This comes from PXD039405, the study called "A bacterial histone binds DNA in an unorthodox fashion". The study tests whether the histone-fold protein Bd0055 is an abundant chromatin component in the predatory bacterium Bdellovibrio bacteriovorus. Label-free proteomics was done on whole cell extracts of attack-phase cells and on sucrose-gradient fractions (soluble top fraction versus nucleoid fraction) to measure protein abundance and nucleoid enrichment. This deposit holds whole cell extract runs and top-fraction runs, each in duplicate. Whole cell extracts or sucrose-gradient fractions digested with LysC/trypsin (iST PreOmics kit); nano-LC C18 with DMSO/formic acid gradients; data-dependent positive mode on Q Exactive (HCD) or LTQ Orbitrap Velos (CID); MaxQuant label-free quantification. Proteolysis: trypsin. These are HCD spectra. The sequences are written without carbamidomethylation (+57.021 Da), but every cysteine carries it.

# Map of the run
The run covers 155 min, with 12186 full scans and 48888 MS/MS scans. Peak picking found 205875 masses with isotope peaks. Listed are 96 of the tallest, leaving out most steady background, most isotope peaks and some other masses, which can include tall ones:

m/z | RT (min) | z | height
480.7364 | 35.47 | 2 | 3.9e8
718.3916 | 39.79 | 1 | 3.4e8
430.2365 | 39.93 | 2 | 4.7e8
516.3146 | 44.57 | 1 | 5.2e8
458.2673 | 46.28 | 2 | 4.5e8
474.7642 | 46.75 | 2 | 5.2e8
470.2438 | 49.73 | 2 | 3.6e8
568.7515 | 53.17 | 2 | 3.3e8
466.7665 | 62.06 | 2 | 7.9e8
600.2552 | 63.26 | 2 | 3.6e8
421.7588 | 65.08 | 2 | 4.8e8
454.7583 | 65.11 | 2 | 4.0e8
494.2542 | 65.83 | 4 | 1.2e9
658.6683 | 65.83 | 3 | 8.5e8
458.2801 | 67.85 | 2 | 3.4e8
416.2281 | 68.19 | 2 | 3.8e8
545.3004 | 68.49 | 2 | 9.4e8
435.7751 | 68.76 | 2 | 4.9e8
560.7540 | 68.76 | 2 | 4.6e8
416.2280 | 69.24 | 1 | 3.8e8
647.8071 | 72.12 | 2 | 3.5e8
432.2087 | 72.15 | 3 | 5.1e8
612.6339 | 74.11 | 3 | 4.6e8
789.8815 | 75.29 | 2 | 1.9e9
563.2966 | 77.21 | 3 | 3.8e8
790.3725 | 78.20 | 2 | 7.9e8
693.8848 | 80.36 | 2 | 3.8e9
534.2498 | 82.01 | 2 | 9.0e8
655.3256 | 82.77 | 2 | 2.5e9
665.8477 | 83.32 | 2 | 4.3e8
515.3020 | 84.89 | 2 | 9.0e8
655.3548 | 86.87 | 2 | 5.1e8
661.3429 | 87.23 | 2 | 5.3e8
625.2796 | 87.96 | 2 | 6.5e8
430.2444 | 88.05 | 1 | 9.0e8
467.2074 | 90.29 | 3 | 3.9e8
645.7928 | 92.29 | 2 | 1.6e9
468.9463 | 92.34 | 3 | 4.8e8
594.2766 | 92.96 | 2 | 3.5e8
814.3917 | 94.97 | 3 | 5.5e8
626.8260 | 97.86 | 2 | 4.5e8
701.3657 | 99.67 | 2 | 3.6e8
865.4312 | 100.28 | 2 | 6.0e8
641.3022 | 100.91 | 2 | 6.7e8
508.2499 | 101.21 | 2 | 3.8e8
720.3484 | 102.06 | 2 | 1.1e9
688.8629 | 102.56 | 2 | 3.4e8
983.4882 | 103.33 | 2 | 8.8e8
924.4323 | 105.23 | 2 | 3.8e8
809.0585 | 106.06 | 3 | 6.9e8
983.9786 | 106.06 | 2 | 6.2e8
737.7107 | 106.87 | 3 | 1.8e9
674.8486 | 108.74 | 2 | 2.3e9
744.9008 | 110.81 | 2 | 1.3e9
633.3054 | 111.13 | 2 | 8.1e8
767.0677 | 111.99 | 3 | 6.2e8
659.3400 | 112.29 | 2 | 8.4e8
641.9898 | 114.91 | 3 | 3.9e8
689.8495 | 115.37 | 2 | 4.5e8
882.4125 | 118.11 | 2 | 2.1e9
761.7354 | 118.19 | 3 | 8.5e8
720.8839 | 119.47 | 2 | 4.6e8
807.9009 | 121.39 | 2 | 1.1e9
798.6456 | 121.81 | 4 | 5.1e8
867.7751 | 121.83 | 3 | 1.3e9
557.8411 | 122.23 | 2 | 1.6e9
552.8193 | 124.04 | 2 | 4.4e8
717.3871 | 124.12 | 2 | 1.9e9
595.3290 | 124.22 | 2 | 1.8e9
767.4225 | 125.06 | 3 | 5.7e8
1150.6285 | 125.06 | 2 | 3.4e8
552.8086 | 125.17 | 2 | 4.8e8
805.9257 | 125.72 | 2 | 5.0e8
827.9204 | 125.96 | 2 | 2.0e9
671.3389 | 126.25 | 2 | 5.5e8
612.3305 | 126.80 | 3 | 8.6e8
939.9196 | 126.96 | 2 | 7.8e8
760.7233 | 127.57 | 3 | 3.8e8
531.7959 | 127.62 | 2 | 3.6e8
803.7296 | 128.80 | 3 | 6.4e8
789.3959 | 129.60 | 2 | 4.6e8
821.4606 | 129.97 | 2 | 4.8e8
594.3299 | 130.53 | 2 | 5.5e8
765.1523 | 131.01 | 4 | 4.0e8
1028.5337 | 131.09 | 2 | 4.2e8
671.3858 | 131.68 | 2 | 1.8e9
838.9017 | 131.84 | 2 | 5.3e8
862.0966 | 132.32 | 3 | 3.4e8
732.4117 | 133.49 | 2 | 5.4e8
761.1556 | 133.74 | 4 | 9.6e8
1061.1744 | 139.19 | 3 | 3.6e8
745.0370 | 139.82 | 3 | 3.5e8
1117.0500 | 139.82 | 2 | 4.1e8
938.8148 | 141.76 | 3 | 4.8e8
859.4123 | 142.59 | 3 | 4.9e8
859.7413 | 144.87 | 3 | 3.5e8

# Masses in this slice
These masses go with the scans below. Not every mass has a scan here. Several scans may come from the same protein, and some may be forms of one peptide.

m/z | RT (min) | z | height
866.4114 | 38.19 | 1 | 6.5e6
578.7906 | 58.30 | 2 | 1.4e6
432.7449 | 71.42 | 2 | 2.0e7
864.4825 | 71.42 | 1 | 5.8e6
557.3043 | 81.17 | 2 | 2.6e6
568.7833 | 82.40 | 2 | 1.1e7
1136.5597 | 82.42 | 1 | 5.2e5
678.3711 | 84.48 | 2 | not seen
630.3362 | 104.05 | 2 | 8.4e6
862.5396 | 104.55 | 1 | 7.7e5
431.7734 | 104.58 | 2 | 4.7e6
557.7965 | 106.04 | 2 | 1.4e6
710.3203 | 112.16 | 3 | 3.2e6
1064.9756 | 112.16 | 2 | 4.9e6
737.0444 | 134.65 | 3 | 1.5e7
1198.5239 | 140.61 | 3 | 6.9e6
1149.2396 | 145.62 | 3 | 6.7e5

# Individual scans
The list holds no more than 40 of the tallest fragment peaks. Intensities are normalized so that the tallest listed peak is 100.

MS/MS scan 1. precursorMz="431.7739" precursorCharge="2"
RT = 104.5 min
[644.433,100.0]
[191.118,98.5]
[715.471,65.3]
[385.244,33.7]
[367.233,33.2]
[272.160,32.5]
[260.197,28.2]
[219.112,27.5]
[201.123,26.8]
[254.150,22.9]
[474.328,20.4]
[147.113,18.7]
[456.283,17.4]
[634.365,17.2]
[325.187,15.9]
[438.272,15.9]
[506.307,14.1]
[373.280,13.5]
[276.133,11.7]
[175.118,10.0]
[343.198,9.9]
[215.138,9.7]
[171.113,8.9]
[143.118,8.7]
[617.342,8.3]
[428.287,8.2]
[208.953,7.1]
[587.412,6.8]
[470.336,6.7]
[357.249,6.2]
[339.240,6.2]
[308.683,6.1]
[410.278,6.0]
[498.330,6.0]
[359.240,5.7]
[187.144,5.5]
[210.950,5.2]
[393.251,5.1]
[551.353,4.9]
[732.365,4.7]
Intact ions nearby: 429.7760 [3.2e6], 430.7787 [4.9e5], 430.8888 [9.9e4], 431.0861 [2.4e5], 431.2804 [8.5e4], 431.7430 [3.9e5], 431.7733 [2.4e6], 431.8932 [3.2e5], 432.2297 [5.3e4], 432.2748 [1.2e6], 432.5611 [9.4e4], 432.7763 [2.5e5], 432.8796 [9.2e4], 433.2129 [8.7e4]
Explained peaks: 143.12 is int. GL-28, 147.11 is y1, 171.11 is int. GL, 187.14 is int. LT-28, 191.12 is a2, 215.14 is int. LT, 219.11 is b2, 254.15 is int. GLT-18, 260.20 is y2, 272.16 is int. GLT, 276.13 is b3, 343.20 is int. AGLT, 373.28 is y3, 385.24 is int. GLTL, 474.33 is y4, 587.41 is y5, 644.43 is y6, 715.47 is y7
Candidates, best first:
1) FAGLTLIK | 0.99
From: Two-component response regulator (Bd0569, Q6MQA9)

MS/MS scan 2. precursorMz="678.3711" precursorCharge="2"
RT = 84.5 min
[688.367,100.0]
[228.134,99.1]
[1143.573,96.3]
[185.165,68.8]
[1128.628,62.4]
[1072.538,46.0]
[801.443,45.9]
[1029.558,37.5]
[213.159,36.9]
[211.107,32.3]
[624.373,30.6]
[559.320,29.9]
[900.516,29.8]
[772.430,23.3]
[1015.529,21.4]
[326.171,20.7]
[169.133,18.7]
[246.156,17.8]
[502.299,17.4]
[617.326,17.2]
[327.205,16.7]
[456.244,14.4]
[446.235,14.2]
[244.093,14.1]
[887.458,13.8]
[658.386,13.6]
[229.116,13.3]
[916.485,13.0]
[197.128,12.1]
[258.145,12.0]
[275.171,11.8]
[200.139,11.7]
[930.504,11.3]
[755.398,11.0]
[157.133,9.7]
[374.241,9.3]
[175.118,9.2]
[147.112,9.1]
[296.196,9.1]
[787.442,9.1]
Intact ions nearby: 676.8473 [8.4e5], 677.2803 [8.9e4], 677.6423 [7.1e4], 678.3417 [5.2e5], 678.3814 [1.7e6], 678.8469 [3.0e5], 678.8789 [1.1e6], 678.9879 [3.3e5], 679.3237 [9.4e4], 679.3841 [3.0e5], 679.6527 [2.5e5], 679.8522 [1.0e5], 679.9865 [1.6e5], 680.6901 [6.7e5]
Explained peaks: 175.12 is y1, 185.17 is a2, 213.16 is b2, 244.09 is int. GAN[Deamidated], 246.16 is y2, 327.21 is int. NVL, 446.24 is y4, 559.32 is y5, 658.39 is y6, 755.40 is y7-17, 772.43 is y7, 887.46 is y8, 1072.54 is y11, 1143.57 is y12
Candidates, best first:
1) VIAGGAN[Deamidated]NVLAEAR | 0.90
From: Leucine dehydrogenase (Bd2028, Q6MLI1)

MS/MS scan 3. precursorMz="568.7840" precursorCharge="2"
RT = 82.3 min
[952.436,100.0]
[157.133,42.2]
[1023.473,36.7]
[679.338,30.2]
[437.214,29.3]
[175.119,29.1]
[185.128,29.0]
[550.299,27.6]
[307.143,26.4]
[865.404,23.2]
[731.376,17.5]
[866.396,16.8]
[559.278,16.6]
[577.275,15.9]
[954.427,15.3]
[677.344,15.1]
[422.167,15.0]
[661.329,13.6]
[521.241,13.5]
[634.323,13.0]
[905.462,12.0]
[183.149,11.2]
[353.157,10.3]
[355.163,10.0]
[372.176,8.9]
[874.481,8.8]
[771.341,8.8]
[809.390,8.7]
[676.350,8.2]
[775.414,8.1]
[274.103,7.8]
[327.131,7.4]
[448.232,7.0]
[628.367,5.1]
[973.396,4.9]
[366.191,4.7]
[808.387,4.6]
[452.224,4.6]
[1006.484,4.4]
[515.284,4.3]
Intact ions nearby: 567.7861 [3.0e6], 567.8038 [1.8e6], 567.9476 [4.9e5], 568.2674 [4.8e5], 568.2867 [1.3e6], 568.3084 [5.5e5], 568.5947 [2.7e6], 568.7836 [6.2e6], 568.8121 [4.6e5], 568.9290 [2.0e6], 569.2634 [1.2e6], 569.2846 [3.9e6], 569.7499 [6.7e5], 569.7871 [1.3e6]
Explained peaks: 157.13 is a2, 175.12 is y1, 185.13 is b2, 274.10 is int. SGE, 372.18 is int. EEI, 437.21 is y3, 550.30 is y4, 661.33 is y5-18, 679.34 is y5, 808.39 is y6, 865.40 is y7, 952.44 is y8, 1023.47 is y9
Candidates, best first:
1) LASGEEIFDR | 0.99
From: Two-component response regulator (Bd0569, Q6MQA9)

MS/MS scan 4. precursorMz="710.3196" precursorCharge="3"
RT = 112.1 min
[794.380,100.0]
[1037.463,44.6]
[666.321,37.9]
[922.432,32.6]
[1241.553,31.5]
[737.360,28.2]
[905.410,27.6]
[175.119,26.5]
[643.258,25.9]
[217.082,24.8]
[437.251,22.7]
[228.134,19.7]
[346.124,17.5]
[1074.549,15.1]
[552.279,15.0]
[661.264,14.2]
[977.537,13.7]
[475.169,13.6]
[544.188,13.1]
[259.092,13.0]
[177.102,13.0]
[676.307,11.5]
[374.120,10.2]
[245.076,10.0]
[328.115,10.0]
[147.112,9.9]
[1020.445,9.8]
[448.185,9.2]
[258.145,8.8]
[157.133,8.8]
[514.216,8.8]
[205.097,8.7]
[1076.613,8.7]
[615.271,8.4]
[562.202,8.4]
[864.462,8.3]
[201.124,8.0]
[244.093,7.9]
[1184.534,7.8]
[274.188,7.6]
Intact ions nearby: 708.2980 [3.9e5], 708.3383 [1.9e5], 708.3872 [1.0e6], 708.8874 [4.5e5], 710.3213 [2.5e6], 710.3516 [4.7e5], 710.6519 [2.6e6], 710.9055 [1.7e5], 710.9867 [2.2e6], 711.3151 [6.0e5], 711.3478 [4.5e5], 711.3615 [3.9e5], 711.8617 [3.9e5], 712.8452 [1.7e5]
Explained peaks: 175.12 is y1, 177.10 is int. GF-28, 205.10 is int. GF, 217.08 is b2, 228.13 is int. VQ, 244.09 is int. DQ, 245.08 is int. DE, 259.09 is int. EE, 274.19 is y2, 328.12 is b3-18, 346.12 is b3, 374.12 is int. DEE, 437.25 is y3, 448.19 is int. QGFD, 475.17 is b4, 544.19 is b5-18, 552.28 is y4, 562.20 is b5, 643.26 is b6-18, 661.26 is b6, 666.32 is y5, 676.31 is y12-18(2+), 737.36 is y6, 794.38 is y7, 905.41 is y8-17, 922.43 is y8, 1020.45 is y9-17, 1037.46 is y9, 1184.53 is y10, 1241.55 is y11
Candidates, best first:
1) TDEESVVQGFDQGANDYVR | 0.99
From: Two-component response regulator (Bd0569, Q6MQA9)

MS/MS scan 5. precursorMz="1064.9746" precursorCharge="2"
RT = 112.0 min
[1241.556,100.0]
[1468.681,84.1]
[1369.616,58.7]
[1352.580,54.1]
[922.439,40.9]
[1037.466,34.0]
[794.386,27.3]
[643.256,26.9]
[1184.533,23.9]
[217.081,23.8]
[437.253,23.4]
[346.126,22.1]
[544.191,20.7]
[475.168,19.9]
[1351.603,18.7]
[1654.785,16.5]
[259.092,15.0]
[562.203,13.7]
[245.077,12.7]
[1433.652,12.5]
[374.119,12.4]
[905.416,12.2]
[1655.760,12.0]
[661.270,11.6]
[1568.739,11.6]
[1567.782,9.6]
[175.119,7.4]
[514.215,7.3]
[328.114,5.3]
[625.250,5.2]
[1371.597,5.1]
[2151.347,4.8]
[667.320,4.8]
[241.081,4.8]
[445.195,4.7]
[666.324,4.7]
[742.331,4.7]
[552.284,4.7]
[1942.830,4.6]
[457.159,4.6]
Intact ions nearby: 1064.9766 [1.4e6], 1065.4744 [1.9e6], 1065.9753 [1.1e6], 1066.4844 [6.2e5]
Same neutral mass as scan 4, at another charge and at about the same time. Shared peaks include scan 4's y3, y4, y5, y7, y8, y9, y10 and y11.
Explained peaks: 175.12 is y1, 217.08 is b2, 241.08 is int. EE-18, 245.08 is int. DE, 259.09 is int. EE, 328.11 is b3-18, 346.13 is b3, 374.12 is int. DEE, 437.25 is y3, 445.20 is int. EESV, 457.16 is b4-18, 475.17 is b4, 544.19 is b5-18, 552.28 is y4, 562.20 is b5, 643.26 is b6-18, 661.27 is b6, 666.32 is y5, 742.33 is b7-18, 794.39 is y7, 905.42 is y8-17, 922.44 is y8, 1037.47 is y9, 1184.53 is y10, 1241.56 is y11, 1351.60 is y12-18, 1352.58 is y12-17, 1369.62 is y12, 1468.68 is y13, 1654.79 is y15
Candidates, best first:
1) TDEESVVQGFDQGANDYVR | 0.99
From: Two-component response regulator (Bd0569, Q6MQA9)

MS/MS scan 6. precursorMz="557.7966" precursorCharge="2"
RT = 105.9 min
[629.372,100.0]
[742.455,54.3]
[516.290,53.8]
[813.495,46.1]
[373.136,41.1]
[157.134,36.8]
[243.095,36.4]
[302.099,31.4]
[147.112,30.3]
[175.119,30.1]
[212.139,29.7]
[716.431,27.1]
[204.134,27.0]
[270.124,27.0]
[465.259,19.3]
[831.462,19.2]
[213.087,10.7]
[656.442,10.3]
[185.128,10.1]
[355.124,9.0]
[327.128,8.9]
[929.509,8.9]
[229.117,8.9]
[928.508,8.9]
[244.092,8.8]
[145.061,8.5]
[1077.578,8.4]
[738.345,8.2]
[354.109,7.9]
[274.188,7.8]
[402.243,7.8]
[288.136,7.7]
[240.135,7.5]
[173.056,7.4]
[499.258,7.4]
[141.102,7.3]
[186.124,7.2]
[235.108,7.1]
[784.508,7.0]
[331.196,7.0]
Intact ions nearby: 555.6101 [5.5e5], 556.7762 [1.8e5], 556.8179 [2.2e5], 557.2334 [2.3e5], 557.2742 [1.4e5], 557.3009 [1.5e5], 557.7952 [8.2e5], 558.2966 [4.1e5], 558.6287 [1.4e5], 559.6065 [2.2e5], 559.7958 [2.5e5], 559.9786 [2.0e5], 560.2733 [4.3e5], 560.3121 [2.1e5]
Explained peaks: 145.06 is a2, 157.13 is int. AL-28, 173.06 is b2, 175.12 is y1, 185.13 is int. AL, 302.10 is b3, 355.12 is b4-18, 373.14 is b4, 402.24 is y3, 499.26 is y4-17, 516.29 is y4, 629.37 is y5, 742.46 is y6, 813.50 is y7
Candidates, best first:
1) N[Deamidated]GEALINLNR | 0.98
From: Two-component response regulator (Bd0569, Q6MQA9)

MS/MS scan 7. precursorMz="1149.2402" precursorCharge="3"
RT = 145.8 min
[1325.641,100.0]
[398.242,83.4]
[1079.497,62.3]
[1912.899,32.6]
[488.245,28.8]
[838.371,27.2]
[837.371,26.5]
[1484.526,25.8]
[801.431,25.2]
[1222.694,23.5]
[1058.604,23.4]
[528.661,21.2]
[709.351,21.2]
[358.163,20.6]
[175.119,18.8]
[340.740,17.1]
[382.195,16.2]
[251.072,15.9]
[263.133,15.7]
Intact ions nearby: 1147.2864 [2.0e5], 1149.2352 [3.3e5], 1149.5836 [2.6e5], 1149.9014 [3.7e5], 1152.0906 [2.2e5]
Explained peaks: 175.12 is y1, 398.24 is int. VINA, 488.25 is y4, 837.37 is y7, 838.37 is y7 M+1, 1079.50 is y9, 1325.64 is y11, 1912.90 is y17
Candidates, best first:
1) ELGILYAPDYVINAGGLM[Oxidation]NVFVELEGYSPER with an M+1 precursor | 0.60
From: Leucine dehydrogenase (Bd2028, Q6MLI1), if the peptide is right

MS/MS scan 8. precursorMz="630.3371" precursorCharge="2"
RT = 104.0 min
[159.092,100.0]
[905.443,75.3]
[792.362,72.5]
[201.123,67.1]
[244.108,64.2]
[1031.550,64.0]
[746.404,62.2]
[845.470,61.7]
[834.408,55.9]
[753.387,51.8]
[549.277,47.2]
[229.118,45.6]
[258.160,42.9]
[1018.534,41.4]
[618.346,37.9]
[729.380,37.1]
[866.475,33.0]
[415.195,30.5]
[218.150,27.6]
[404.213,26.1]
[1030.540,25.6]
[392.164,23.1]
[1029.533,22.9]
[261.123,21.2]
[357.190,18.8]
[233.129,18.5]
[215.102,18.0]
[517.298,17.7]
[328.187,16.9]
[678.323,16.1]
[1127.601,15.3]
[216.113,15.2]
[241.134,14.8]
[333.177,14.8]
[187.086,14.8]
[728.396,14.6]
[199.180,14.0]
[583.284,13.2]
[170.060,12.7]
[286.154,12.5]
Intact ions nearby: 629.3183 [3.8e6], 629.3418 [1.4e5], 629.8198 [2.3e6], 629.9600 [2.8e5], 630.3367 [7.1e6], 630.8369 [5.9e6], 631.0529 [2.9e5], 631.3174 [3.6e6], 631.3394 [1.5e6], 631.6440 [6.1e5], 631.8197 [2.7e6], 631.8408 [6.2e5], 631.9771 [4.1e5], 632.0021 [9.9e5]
Explained peaks: 159.09 is imm W, 201.12 is a2, 218.15 is y2, 229.12 is b2, 258.16 is int. WV-28, 286.15 is int. WV, 333.18 is y3, 404.21 is y4, 415.20 is b3, 517.30 is y5, 618.35 is y6, 728.40 is y7-18, 729.38 is y7-17, 746.40 is y7, 845.47 is y8, 1031.55 is y9
Candidates, best first:
1) VEWVQTLADAK | 0.99
From: Two-component response regulator (Bd0569, Q6MQA9)

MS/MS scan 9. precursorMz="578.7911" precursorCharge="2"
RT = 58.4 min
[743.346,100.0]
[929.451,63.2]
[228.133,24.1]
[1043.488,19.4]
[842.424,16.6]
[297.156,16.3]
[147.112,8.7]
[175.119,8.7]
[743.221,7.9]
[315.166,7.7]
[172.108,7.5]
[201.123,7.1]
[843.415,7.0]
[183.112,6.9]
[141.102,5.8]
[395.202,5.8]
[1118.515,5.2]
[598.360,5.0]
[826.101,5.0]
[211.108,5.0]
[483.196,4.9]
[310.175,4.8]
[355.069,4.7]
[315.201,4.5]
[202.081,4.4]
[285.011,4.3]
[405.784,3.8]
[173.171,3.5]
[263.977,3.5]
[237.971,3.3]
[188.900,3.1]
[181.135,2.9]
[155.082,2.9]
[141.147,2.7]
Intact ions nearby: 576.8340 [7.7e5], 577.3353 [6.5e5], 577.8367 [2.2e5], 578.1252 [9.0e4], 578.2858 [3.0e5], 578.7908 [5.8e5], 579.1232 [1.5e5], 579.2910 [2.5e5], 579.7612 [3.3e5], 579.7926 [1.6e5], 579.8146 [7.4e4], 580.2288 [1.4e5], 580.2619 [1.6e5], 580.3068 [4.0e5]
Explained peaks: 175.12 is y1, 202.08 is int. NS, 211.11 is b2-17, 228.13 is b2, 297.16 is b3-18, 315.17 is b3, 395.20 is y3, 743.35 is y6, 842.42 is y7, 929.45 is y8, 1043.49 is y9
Candidates, best first:
1) INSVYGQGYR | 0.99
From: Two-component response regulator (Bd0569, Q6MQA9)

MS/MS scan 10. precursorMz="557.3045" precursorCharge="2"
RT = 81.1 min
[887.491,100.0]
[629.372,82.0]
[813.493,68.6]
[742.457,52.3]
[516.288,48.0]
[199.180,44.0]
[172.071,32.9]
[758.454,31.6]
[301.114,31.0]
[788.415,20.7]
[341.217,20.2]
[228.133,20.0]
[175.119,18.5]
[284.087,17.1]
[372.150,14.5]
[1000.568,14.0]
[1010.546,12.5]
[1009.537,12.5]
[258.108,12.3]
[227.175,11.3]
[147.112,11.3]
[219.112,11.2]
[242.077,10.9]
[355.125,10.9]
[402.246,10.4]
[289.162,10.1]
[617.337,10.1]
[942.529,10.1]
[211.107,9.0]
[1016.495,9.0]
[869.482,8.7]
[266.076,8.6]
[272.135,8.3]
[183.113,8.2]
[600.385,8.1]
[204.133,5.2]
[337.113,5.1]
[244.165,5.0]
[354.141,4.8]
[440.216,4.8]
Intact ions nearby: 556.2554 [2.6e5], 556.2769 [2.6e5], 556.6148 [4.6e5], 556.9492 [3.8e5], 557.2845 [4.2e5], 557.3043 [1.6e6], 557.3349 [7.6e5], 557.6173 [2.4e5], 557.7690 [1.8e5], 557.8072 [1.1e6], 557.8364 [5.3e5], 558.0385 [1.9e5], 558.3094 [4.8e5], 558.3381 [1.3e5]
Against scan 6, the neutral mass is about 0.98 Da lighter. Shared peaks include scan 6's y1, y3, y4, y5, y6 and y7. Moved by the same mass: that scan's b2 to 172.07, b3 to 301.11, b4 to 372.15.
Explained peaks: 172.07 is b2, 175.12 is y1, 199.18 is int. LI-28, 227.18 is int. LI, 228.13 is int. IN, 258.11 is int. GEA, 272.14 is y2-17, 284.09 is b3-17, 289.16 is y2, 301.11 is b3, 341.22 is int. LIN, 354.14 is b4-18, 355.13 is b4-17, 372.15 is b4, 402.25 is y3, 516.29 is y4, 629.37 is y5, 742.46 is y6, 813.49 is y7, 942.53 is y8
Candidates, best first:
1) NGEALINLNR | 0.99
From: Two-component response regulator (Bd0569, Q6MQA9)

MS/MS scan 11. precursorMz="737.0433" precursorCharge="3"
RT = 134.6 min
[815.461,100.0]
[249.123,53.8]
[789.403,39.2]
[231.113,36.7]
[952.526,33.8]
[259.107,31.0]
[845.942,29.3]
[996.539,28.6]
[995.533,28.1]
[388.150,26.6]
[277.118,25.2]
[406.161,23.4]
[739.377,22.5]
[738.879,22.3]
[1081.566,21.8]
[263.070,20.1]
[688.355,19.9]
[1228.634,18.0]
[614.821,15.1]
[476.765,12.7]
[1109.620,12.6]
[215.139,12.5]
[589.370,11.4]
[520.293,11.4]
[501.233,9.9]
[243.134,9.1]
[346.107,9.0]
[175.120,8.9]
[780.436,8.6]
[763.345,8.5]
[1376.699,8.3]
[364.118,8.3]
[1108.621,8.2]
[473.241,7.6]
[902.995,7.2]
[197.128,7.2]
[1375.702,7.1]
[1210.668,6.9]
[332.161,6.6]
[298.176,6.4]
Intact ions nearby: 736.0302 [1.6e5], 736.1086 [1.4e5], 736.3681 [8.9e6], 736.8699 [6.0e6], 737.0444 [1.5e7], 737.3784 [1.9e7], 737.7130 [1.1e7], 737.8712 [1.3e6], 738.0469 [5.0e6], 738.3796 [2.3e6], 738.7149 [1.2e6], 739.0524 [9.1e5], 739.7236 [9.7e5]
Explained peaks: 175.12 is y1, 197.13 is int. LT-18, 215.14 is int. LT, 243.13 is int. EI, 249.12 is a2, 259.11 is b2-18, 277.12 is b2, 388.15 is b3-18, 406.16 is b3, 476.77 is y8(2+), 501.23 is b4-18, 589.37 is y5, 614.82 is y10(2+), 688.36 is y11(2+), 738.88 is y12(2+), 739.38 is y12(2+) M+1, 789.40 is y13(2+), 815.46 is y7, 845.94 is y14(2+), 952.53 is y8, 1081.57 is y9, 1228.63 is y10, 1375.70 is y11, 1376.70 is y11 M+1
Candidates, best first:
1) EFEILTTFFEHPETIVTR | 0.99
From: Two-component response regulator (Bd0569, Q6MQA9)
Likely interfering peptide: M[Oxidation]DTISQFLTMIR/2 at m/z 736.37, with 263.07 is b2, 364.12 is b3, 520.29 is y4, 995.53 is y8, 1108.62 is y9

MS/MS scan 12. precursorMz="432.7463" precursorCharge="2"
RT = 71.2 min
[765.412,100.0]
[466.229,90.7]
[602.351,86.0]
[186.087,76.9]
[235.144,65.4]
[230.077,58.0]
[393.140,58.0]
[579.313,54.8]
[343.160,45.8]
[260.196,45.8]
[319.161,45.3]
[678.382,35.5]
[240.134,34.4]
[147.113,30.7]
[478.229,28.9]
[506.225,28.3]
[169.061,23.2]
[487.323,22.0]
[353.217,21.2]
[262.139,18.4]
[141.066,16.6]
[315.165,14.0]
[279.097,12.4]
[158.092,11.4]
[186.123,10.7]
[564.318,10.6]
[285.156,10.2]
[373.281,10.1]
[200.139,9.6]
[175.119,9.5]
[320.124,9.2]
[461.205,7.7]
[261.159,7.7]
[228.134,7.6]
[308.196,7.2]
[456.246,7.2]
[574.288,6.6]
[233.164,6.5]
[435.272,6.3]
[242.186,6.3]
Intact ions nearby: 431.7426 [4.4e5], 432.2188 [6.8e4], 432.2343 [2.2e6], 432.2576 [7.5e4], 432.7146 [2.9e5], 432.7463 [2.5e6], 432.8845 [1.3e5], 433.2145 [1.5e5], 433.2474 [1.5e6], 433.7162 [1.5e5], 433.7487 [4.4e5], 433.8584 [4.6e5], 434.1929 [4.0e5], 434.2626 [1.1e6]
Explained peaks: 147.11 is y1, 235.14 is a2, 242.19 is y2-18, 260.20 is y2, 343.16 is int. DNI, 373.28 is y3, 393.14 is int. YDN, 456.25 is int. DNIL, 487.32 is y4, 506.23 is int. YDNI, 602.35 is y5, 765.41 is y6
Candidates, best first:
1) VYDNILK | 0.99
From: Leucine dehydrogenase (Bd2028, Q6MLI1)

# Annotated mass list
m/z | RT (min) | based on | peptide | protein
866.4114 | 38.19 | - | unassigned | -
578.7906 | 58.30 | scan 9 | INSVYGQGYR | Two-component response regulator (Q6MQA9)
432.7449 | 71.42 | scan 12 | VYDNILK | Leucine dehydrogenase (Q6MLI1)
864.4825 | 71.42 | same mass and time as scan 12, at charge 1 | VYDNILK | Leucine dehydrogenase (Q6MLI1)
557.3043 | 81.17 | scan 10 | NGEALINLNR | Two-component response regulator (Q6MQA9)
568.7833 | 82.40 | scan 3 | LASGEEIFDR | Two-component response regulator (Q6MQA9)
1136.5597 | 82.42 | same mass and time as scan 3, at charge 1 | LASGEEIFDR | Two-component response regulator (Q6MQA9)
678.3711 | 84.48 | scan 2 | VIAGGAN[Deamidated]NVLAEAR | Leucine dehydrogenase (Q6MLI1)
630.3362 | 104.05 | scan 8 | VEWVQTLADAK | Two-component response regulator (Q6MQA9)
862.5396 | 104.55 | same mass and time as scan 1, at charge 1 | FAGLTLIK | Two-component response regulator (Q6MQA9)
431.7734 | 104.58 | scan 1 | FAGLTLIK | Two-component response regulator (Q6MQA9)
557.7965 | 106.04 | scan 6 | N[Deamidated]GEALINLNR | Two-component response regulator (Q6MQA9)
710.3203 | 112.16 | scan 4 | TDEESVVQGFDQGANDYVR | Two-component response regulator (Q6MQA9)
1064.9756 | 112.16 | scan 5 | TDEESVVQGFDQGANDYVR | Two-component response regulator (Q6MQA9)
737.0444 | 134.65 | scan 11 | EFEILTTFFEHPETIVTR | Two-component response regulator (Q6MQA9)
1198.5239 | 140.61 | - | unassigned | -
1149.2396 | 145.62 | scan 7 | ELGILYAPDYVINAGGLM[Oxidation]NVFVELEGYSPER with an M+1 precursor (uncertain) | Leucine dehydrogenase (Q6MLI1), if the peptide is right

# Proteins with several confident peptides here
- Scans 1, 3, 4, 5, 6, 8, 9, 10 and 11: 7 peptides of Two-component response regulator (Bd0569, Q6MQA9). These scans cover residues 28-38, 83-101, 129-136, 143-152, 154-171, 178-187 and 210-219 of its 224 residues.
- Scans 2 and 12: 2 peptides of Leucine dehydrogenase (Bd2028, Q6MLI1). These scans cover residues 261-274 and 319-325 of its 376 residues. Scan 7 may belong here too.